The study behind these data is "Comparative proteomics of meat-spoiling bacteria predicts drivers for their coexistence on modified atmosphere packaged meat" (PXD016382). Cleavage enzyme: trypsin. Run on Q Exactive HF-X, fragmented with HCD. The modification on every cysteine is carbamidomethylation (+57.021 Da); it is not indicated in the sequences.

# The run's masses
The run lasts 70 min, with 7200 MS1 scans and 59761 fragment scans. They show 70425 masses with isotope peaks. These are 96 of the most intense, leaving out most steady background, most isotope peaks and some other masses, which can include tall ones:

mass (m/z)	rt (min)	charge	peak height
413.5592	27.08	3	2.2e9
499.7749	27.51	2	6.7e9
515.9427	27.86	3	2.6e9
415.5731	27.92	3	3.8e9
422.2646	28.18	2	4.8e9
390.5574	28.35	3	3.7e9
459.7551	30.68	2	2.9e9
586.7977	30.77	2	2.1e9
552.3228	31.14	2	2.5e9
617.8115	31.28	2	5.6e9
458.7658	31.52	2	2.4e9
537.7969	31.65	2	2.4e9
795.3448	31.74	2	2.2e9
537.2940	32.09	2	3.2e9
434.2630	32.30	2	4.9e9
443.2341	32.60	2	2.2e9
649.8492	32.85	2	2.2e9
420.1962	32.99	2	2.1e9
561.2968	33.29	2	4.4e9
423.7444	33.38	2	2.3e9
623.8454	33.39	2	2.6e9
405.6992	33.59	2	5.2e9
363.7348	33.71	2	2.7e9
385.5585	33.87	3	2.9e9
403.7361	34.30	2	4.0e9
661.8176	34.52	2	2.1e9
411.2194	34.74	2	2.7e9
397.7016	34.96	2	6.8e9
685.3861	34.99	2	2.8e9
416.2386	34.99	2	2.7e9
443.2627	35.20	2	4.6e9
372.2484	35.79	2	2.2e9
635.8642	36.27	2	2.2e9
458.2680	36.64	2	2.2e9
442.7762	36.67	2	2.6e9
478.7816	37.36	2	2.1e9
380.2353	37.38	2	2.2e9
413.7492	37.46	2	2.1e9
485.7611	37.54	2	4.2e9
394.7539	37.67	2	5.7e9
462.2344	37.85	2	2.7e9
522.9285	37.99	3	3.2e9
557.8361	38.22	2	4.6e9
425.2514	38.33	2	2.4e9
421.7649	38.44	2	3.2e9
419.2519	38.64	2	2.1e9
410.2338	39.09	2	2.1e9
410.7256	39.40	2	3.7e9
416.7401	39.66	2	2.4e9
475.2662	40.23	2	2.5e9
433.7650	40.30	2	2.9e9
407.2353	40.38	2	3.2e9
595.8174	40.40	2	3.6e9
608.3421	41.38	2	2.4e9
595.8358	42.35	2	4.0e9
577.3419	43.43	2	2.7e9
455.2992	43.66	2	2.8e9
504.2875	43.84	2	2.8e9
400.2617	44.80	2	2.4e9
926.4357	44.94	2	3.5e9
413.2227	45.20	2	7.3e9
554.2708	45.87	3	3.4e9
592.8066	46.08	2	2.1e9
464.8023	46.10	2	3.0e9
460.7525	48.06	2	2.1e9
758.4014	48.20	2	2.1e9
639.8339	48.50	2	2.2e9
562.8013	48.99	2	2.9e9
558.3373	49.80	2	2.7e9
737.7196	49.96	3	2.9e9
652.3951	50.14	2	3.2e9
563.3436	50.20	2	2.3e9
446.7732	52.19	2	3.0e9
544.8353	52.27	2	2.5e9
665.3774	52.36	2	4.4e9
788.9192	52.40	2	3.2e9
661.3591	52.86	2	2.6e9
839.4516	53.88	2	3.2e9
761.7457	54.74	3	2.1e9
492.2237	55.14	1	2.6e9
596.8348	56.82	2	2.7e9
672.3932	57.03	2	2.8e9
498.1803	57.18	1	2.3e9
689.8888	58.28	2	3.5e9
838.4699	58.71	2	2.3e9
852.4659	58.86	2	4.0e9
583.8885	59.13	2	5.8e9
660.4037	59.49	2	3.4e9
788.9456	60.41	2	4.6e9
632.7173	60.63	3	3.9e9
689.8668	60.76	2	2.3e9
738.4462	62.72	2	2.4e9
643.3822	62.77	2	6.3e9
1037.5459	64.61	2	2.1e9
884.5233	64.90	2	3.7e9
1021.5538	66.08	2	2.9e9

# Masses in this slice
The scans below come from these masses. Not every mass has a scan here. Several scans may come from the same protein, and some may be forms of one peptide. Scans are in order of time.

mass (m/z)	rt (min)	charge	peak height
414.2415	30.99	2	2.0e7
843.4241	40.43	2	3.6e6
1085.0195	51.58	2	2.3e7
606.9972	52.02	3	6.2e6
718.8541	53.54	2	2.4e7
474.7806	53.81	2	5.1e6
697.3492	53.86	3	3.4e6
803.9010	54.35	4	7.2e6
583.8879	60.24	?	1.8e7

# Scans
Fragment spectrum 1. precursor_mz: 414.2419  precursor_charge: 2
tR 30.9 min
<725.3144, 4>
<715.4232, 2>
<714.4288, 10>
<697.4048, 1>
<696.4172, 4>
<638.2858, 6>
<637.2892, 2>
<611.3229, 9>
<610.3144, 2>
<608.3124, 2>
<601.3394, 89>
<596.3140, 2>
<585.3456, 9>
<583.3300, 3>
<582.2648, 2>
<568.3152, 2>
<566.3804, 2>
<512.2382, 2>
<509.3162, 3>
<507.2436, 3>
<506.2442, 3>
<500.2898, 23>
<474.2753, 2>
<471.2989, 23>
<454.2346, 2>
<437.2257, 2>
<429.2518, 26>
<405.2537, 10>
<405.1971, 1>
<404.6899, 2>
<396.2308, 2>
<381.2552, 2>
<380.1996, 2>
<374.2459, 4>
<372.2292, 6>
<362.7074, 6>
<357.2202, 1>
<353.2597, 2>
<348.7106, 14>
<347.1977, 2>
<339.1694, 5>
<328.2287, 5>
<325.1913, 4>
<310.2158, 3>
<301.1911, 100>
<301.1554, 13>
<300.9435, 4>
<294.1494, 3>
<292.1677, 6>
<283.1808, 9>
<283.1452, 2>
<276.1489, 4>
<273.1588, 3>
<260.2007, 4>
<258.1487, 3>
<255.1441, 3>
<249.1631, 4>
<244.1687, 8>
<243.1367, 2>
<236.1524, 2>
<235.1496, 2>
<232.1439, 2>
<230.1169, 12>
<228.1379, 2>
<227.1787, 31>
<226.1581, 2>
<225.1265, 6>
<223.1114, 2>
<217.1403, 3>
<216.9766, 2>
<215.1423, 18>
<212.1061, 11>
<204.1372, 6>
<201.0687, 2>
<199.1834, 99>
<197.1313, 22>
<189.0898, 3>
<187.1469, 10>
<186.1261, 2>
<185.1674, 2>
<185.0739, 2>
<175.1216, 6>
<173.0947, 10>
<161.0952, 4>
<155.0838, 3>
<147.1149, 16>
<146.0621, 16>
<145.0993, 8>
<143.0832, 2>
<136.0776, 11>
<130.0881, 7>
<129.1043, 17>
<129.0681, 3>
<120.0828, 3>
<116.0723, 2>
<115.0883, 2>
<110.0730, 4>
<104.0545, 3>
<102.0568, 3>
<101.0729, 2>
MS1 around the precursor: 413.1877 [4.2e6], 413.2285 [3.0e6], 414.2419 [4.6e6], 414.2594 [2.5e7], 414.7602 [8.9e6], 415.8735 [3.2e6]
What each peak is: 147.1149 (y1 +K), 260.2007 (y2 +I), 374.2459 (y3 +N), 471.2989 (y4 +P), 236.1524 (y4²⁺), 585.3456 (y5 +N), 243.1367 (b2 +EL), 454.2346 (b4 +NP), 129.1043 (y1-H2O), 130.0881 (y1-NH3), 357.2202 (y3-NH3), 568.3152 (y5-NH3), 225.1265 (b2-H2O), 339.1694 (b3-H2O), 102.0568 (a1), 215.1423 (a2)
Best hit: ELNPNIK - strong, 90%
From: Glycoside hydrolase family 1 protein (CNY62_04770, A0A291C192)

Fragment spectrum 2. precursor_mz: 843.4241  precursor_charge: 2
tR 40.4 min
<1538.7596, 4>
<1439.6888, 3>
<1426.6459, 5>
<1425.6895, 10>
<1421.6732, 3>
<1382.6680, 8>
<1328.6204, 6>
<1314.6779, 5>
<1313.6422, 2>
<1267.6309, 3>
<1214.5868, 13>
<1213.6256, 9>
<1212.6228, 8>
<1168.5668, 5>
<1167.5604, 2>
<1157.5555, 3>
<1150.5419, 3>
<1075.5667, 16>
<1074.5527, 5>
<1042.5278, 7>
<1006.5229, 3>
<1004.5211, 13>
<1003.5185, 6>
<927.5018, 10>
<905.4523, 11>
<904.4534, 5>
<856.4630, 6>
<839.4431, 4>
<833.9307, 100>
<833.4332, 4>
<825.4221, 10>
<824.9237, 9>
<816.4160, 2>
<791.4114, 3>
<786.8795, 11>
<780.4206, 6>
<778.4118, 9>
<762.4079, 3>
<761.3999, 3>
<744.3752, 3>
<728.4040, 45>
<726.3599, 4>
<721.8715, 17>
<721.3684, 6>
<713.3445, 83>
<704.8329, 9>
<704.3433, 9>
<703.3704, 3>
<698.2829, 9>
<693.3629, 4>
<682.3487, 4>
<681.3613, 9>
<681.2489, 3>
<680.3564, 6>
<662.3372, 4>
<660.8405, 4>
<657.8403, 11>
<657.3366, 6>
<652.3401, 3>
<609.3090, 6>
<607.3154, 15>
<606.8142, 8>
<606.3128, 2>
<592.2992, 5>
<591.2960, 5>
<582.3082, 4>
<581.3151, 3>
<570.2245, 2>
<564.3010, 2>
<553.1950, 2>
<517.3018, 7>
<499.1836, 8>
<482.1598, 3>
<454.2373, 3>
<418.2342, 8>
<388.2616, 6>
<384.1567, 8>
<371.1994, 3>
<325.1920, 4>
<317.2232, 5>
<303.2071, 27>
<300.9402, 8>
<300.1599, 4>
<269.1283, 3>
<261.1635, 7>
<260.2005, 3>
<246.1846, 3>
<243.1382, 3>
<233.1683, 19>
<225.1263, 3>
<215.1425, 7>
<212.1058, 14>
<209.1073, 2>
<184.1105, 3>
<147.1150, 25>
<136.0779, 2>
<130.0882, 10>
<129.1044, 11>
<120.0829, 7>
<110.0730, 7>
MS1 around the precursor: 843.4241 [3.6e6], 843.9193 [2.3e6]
What each peak is: 147.1150 (y1 +K), 260.2005 (y2 +L), 317.2232 (y3 +G), 388.2616 (y4 +A), 517.3018 (y5 +E), 728.4040 (y7 +PN), 856.4630 (y8 +Q), 927.5018 (y9 +A), 1042.5278 (y10 +D), 1157.5555 (y11 +D), 1214.5868 (y12 +G), 1328.6204 (y13 +N), 1425.6895 (y14 +P), 713.3445 (y14²⁺), 786.8795 (y15²⁺ +F), 261.1635 (b2 +IF), 1426.6459 (b14), 129.1044 (y1-H2O), 130.0882 (y1-NH3), 839.4431 (y8-NH3), 704.3433 (y14-H2O²⁺), 704.8329 (y14-NH3²⁺), 233.1683 (a2), 269.1283 (int PNG), 371.1994 (int EAGL), 384.1567 (int PNGD), 499.1836 (int PNGDD), 570.2245 (int PNGDDA), 120.0829 (immonium F)
Best hit: IFPNGDDAQPNEAGLK - very strong, 99%
From: Glycoside hydrolase family 1 protein (CNY62_04770, A0A291C192)

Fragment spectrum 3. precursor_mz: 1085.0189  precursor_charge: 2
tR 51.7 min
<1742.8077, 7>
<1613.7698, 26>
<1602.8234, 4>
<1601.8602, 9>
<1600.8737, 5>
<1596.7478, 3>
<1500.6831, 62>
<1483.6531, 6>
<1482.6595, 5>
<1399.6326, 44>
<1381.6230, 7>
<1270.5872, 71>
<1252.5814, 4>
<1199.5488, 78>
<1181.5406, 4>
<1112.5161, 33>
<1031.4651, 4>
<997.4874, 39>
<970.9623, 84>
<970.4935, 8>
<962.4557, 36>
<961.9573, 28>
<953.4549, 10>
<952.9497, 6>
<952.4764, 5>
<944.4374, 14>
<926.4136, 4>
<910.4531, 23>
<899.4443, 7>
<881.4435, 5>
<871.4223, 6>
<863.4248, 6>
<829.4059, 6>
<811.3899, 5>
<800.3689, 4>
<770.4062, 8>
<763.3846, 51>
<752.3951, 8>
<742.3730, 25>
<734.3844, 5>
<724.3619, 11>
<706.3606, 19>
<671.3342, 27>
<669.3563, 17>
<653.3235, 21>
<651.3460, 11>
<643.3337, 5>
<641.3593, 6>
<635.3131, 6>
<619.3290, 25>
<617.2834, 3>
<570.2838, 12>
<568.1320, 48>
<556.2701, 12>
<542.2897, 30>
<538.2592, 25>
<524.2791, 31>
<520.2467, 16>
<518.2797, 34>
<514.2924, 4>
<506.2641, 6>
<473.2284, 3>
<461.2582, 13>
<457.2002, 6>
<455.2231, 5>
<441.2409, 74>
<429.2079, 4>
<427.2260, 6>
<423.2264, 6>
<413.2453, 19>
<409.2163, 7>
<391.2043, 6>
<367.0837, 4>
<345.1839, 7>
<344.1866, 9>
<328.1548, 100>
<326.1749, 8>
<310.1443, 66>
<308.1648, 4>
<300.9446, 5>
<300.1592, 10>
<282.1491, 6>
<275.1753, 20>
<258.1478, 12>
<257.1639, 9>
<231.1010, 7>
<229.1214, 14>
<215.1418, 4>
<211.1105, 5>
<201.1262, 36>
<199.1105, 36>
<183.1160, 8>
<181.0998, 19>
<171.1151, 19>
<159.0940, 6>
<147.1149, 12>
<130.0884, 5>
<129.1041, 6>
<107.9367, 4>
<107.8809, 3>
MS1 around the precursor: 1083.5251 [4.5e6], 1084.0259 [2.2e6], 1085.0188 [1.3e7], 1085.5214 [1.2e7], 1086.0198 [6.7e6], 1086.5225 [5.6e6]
What each peak is: 147.1149 (y1 +K), 275.1753 (y2 +Q), 461.2582 (y3 +W), 518.2797 (y4 +G), 619.3290 (y5 +T), 706.3606 (y6 +S), 763.3846 (y7 +G), 910.4531 (y8 +F), 997.4874 (y9 +S), 1112.5161 (y10 +D), 1199.5488 (y11 +S), 1270.5872 (y12 +A), 1399.6326 (y13 +E), 1500.6831 (y14 +T), 1613.7698 (y15 +L), 1742.8077 (y16 +E), 970.9623 (y18²⁺ +PT), 229.1214 (b2 +EV), 326.1749 (b3 +P), 427.2260 (b4 +T), 556.2701 (b5 +E), 669.3563 (b6 +L), 770.4062 (b7 +T), 899.4443 (b8 +E), 970.4935 (b9 +A), 129.1041 (y1-H2O), 130.0884 (y1-NH3), 257.1639 (y2-H2O), 258.1478 (y2-NH3), 1181.5406 (y11-H2O), 1252.5814 (y12-H2O), 1381.6230 (y13-H2O), 1482.6595 (y14-H2O), 1483.6531 (y14-NH3), 1596.7478 (y15-NH3), 961.9573 (y18-H2O²⁺), 962.4557 (y18-NH3²⁺), 211.1105 (b2-H2O), 308.1648 (b3-H2O), 409.2163 (b4-H2O), 538.2592 (b5-H2O), 651.3460 (b6-H2O), 752.3951 (b7-H2O), 881.4435 (b8-H2O), 952.4764 (b9-H2O), 201.1262 (a2), 641.3593 (a6), 171.1151 (int PT-CO), 181.0998 (int PT-H2O), 199.1105 (int PT), 215.1418 (int LT), 231.1010 (int TE), 310.1443 (int PTE-H2O), 328.1548 (int PTE), 344.1866 (int TEL), 441.2409 (int PTEL), 473.2284 (int ELTE), 542.2897 (int PTELT), 671.3342 (int PTELTE), 159.0940 (immonium W)
Best hit: EVPTELTEASDSFGSTGWQK - very strong, 99%
From: L-proline betaine and betonicine ABC transporter (Permease) (opuAB, A0A2X0RKQ5)

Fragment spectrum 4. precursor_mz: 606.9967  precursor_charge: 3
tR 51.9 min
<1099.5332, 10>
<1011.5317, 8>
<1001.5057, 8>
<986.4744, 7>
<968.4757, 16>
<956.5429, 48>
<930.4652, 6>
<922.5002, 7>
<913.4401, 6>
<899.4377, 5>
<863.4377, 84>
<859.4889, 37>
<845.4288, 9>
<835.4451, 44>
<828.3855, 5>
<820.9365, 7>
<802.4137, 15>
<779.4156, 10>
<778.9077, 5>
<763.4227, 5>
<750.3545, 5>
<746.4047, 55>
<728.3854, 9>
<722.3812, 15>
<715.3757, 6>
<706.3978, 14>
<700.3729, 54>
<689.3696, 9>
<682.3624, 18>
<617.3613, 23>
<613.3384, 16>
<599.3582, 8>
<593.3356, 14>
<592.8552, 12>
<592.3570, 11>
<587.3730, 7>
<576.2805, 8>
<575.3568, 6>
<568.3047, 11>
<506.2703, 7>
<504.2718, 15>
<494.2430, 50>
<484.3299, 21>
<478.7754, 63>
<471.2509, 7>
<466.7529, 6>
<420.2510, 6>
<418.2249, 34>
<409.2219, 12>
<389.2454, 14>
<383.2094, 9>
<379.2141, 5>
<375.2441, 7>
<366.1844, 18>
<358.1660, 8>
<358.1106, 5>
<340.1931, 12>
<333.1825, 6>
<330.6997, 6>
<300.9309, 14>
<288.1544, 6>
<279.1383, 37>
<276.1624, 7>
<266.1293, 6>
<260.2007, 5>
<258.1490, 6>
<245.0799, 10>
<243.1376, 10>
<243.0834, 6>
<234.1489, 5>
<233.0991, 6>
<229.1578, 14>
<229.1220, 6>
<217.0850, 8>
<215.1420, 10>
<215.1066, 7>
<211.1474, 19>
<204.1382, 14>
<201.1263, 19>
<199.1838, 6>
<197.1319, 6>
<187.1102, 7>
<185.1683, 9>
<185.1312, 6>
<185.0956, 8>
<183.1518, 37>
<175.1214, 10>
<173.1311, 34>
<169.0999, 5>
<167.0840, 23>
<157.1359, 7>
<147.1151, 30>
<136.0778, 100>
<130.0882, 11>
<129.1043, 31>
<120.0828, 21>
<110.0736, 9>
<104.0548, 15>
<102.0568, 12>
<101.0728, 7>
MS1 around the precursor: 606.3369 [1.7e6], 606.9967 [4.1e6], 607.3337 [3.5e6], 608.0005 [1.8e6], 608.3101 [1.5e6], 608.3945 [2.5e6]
What each peak is: 147.1151 (y1 +K), 276.1624 (y2 +E), 389.2454 (y3 +L), 504.2718 (y4 +D), 617.3613 (y5 +I), 746.4047 (y6 +E), 859.4889 (y7 +L), 956.5429 (y8 +P), 478.7754 (y8²⁺), 613.3384 (b5), 700.3729 (b6 +S), 863.4377 (b7 +Y), 129.1043 (y1-H2O), 130.0882 (y1-NH3), 258.1490 (y2-H2O), 682.3624 (b6-H2O), 845.4288 (b7-H2O), 199.1838 (a2), 835.4451 (a7), 340.1931 (int PLE), 358.1660 (int EID), 471.2509 (int LEID), 568.3047 (int PLEID), 102.0568 (immonium E), 136.0778 (immonium Y)
Best hit: LLRDDSYPLEIDLEK - very strong, 99%
From: Glycoside hydrolase family 1 protein (CNY62_04770, A0A291C192)
Apparently also in the isolation window: QVVHEILAQSYEYLK (3+), giving 260.2007 (y2), 706.3978 (b6), 715.3757 (y5), 802.4137 (y6), 930.4652 (y7), 1001.5057 (y8)

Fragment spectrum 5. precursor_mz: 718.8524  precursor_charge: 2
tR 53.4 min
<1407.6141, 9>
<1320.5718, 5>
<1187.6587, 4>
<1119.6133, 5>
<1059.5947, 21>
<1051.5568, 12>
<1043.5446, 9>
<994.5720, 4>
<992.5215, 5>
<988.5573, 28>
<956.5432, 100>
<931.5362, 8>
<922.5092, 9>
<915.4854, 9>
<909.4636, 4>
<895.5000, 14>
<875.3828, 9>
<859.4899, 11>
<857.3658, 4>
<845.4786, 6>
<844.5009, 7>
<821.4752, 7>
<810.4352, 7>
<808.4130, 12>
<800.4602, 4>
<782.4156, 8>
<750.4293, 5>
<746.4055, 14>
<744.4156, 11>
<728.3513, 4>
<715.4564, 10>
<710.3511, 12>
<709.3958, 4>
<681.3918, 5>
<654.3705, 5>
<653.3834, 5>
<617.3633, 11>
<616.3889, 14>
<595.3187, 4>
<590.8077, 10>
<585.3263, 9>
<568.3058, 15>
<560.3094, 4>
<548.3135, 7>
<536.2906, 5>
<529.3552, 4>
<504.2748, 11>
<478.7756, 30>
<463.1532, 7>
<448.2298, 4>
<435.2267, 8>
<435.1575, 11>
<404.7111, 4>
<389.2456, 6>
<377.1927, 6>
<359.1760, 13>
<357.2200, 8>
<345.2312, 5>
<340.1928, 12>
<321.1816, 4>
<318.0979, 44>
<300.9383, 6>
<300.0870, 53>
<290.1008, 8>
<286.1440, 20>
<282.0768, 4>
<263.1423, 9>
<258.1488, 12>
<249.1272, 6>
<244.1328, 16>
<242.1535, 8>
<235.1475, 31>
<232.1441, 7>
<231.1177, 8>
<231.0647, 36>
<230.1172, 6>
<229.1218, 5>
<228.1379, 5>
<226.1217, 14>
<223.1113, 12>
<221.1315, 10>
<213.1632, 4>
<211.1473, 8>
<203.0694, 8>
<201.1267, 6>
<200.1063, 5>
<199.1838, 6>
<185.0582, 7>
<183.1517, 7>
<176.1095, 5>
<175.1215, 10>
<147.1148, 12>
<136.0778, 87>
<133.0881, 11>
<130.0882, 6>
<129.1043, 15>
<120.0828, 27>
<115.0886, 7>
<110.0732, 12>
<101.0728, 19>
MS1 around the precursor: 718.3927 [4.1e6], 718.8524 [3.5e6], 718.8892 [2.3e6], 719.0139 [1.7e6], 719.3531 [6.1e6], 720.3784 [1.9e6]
Relative to scan 4, the neutral mass is about 382.28 Da lighter. Recurring here: that scan's y1, y3, y4, y5, y6, y7, y8 and y8²⁺. Shifted by that mass: that scan's b5 to 231.0647 (b2 here), b6 to 318.0979 (b3 here).
What each peak is: 147.1148 (y1 +K), 389.2456 (y3 +LE), 504.2748 (y4 +D), 617.3633 (y5 +I), 746.4055 (y6 +E), 859.4899 (y7 +L), 956.5432 (y8 +P), 478.7756 (y8²⁺), 1119.6133 (y9 +Y), 560.3094 (y9²⁺), 231.0647 (b2 +DD), 318.0979 (b3 +S), 129.1043 (y1-H2O), 130.0882 (y1-NH3), 258.1488 (y2-H2O), 300.0870 (b3-H2O), 463.1532 (b4-H2O), 203.0694 (a2), 290.1008 (a3), 340.1928 (int PLE), 568.3058 (int PLEID), 681.3918 (int PLEIDL), 136.0778 (immonium Y)
Best hit: DDSYPLEIDLEK - very strong, 99%
From: Glycoside hydrolase family 1 protein (CNY62_04770, A0A291C192)

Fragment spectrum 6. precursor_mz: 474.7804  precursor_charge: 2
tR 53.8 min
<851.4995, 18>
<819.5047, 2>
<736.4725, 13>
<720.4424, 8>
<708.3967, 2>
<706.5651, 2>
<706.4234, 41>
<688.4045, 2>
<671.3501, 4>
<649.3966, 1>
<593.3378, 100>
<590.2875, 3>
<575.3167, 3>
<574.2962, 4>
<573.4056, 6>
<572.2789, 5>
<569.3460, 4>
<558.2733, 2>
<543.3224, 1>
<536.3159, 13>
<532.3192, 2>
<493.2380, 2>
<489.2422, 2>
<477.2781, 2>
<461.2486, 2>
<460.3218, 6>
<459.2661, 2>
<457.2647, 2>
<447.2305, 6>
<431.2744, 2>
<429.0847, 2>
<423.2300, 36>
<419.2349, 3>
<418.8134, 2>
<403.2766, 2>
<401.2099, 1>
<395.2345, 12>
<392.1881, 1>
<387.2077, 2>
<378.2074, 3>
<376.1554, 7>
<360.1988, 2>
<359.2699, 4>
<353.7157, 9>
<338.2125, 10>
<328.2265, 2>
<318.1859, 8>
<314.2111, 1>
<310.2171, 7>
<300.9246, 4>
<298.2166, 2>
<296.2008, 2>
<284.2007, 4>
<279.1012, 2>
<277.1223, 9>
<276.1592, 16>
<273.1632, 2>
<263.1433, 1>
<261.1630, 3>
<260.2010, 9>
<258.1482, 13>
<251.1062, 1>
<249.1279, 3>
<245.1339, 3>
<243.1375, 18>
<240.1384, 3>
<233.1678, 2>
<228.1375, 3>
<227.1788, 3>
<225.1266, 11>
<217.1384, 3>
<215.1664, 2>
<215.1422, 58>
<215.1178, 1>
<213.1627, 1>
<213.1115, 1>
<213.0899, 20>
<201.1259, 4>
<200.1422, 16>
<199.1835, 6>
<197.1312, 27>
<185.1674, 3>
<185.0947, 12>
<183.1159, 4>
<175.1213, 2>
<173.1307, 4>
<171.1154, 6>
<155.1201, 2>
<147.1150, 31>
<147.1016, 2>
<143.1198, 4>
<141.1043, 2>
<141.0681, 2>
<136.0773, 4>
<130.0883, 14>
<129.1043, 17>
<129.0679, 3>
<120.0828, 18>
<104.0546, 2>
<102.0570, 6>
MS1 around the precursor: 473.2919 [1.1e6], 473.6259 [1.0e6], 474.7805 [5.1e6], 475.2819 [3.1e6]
What each peak is: 147.1150 (y1 +K), 276.1592 (y2 +E), 423.2300 (y3 +F), 536.3159 (y4 +L), 593.3378 (y5 +G), 706.4234 (y6 +I), 353.7157 (y6²⁺), 819.5047 (y7 +L), 243.1375 (b2 +EL), 129.1043 (y1-H2O), 130.0883 (y1-NH3), 258.1482 (y2-H2O), 225.1266 (b2-H2O), 338.2125 (b3-H2O), 395.2345 (b4-H2O), 102.0570 (a1), 215.1422 (a2), 328.2265 (a3), 143.1198 (int IG-CO), 171.1154 (int IG), 199.1835 (int LI-CO), 227.1788 (int LI), 233.1678 (int LF-CO), 249.1279 (int FE-CO), 261.1630 (int LF), 277.1223 (int FE), 284.2007 (int LIG), 318.1859 (int GLF), 431.2744 (int IGLF), 447.2305 (int GLFE), 120.0828 (immonium F)
Best hit: ELIGLFEK - very strong, 99%
From: Glycoside hydrolase family 1 protein (CNY62_04770, A0A291C192)

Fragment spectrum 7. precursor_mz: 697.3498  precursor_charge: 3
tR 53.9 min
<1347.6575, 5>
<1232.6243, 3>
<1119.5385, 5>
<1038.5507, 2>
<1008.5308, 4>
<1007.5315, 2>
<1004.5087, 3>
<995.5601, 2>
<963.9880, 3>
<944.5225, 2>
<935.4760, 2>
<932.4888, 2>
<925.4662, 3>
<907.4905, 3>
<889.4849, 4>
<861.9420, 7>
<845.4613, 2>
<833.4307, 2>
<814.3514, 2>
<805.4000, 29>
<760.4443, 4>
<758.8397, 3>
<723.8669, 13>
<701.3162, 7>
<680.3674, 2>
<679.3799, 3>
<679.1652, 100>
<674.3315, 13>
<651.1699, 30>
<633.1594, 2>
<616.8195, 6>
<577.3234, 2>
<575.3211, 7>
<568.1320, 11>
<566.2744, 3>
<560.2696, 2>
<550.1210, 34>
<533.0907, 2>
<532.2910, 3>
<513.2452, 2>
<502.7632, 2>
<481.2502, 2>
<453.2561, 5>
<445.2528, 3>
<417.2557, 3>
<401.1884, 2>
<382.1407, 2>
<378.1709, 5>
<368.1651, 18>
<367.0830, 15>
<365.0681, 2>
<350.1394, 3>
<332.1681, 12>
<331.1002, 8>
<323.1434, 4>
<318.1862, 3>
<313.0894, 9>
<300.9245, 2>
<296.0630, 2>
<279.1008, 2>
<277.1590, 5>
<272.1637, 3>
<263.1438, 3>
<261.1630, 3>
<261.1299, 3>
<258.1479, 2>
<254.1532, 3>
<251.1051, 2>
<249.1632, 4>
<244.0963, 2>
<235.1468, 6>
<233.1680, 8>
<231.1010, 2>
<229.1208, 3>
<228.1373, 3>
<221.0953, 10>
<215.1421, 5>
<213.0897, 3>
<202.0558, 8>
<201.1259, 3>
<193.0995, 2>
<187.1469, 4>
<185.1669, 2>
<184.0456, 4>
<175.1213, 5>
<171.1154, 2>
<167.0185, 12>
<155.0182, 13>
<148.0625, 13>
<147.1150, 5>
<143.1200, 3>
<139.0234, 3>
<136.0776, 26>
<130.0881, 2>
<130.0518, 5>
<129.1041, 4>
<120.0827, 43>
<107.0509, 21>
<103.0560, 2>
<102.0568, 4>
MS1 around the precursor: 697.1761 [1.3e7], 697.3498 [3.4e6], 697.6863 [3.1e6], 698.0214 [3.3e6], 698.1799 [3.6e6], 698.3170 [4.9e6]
What each peak is: 175.1213 (y1 +R), 417.2557 (y3 +LE), 575.3211 (y5 +GT), 760.4443 (y7 +GK), 889.4849 (y8 +E), 1004.5087 (y9 +D), 502.7632 (y9²⁺), 1119.5385 (y10 +D), 560.2696 (y10²⁺), 1232.6243 (y11 +L), 616.8195 (y11²⁺), 1347.6575 (y12 +D), 674.3315 (y12²⁺), 723.8669 (y13²⁺ +V), 805.4000 (y14²⁺ +Y), 861.9420 (y15²⁺ +I), 935.4760 (y16²⁺ +F), 963.9880 (y17²⁺ +G), 221.0953 (b2 +YG), 368.1651 (b3 +F), 481.2502 (b4 +I), 193.0995 (a2), 453.2561 (a4), 254.1532 (int GTL-H2O), 272.1637 (int GTL), 318.1862 (int GFI), 378.1709 (int YVD), 102.0568 (immonium E), 120.0827 (immonium F), 136.0776 (immonium Y)
Best hit: YGFIYVDLDDEGKGTLER - very strong, 99%
From: Glycoside hydrolase family 1 protein (CNY62_04770, A0A291C192)

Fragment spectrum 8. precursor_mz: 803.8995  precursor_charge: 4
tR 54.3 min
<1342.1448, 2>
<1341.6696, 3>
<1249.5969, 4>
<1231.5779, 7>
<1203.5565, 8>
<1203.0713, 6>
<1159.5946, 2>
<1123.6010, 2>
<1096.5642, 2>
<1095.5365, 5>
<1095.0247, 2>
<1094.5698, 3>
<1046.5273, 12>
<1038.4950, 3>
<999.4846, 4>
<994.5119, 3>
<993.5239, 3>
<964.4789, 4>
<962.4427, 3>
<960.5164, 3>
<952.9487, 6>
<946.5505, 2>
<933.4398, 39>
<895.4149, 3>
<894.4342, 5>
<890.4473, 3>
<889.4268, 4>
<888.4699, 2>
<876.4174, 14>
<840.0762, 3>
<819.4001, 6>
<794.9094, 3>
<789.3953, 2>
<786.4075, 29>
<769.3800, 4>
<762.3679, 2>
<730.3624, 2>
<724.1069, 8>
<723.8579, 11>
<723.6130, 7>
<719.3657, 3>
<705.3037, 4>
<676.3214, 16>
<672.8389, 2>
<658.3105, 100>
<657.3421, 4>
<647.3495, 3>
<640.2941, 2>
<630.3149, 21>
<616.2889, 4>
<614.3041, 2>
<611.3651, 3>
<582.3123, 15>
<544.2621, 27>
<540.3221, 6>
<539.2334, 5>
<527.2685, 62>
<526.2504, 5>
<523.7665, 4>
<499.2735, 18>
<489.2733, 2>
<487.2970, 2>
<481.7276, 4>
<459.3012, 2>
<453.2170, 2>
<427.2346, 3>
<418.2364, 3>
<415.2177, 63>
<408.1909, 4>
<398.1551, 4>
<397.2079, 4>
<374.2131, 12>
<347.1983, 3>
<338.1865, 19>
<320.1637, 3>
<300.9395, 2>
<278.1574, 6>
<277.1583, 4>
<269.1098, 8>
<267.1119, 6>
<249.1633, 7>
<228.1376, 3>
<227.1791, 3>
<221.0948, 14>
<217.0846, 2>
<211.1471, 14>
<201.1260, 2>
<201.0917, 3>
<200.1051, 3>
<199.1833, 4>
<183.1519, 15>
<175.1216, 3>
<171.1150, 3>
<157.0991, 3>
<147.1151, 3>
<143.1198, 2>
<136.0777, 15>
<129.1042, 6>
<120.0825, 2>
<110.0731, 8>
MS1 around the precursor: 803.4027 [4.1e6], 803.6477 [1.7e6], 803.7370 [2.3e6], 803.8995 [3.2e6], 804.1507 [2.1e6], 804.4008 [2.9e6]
What each peak is: 175.1216 (y1 +R), 338.1865 (y2 +Y), 453.2170 (y3 +D), 705.3037 (y5 +HD), 962.4427 (y8 +GSI), 481.7276 (y8²⁺), 539.2334 (y9²⁺ +D), 952.9487 (y17²⁺), 1095.0247 (y20²⁺ +NGL), 730.3624 (y20³⁺), 1203.0713 (y22²⁺ +SE), 840.0762 (y23³⁺ +I), 894.4342 (y24³⁺ +Y), 964.4789 (y26³⁺ +PL), 723.6130 (y26⁴⁺), 221.0948 (b2 +YG), 320.1637 (b3 +V), 994.5119 (b19-NH3²⁺), 110.0731 (immonium H), 136.0777 (immonium Y), 723.8579 (y26⁴⁺ M+1), 724.1069 (y26⁴⁺ M+2)
Best hit: YGVPLYISENGLGAVDKVEEDGSIHDDYR with an M+2 precursor - strong, 85%; YGVPLYISEN[+0.9840]GLGAVDKVEEDGSIHDDYR with an M+1 precursor - very weak, 5%
From: Glycoside hydrolase family 1 protein (CNY62_04770, A0A291C192)

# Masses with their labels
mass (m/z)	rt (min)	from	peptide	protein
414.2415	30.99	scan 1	ELNPNIK	Glycoside hydrolase family 1 protein (A0A291C192)
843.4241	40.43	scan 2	IFPNGDDAQPNEAGLK	Glycoside hydrolase family 1 protein (A0A291C192)
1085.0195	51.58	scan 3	EVPTELTEASDSFGSTGWQK	opuAB
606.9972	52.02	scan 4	LLRDDSYPLEIDLEK	Glycoside hydrolase family 1 protein (A0A291C192)
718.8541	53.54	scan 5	DDSYPLEIDLEK	Glycoside hydrolase family 1 protein (A0A291C192)
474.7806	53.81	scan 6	ELIGLFEK	Glycoside hydrolase family 1 protein (A0A291C192)
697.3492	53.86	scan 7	YGFIYVDLDDEGKGTLER	Glycoside hydrolase family 1 protein (A0A291C192)
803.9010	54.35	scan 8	YGVPLYISENGLGAVDKVEEDGSIHDDYR with an M+2 precursor	Glycoside hydrolase family 1 protein (A0A291C192)
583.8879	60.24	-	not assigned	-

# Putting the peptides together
- Scans 1, 2, 4, 5, 6, 7 and 8: 7 peptides of Glycoside hydrolase family 1 protein (CNY62_04770, A0A291C192). These scans cover residues 46-60, 99-114, 154-161, 224-230, 364-392 and 437-454 of its 476 residues.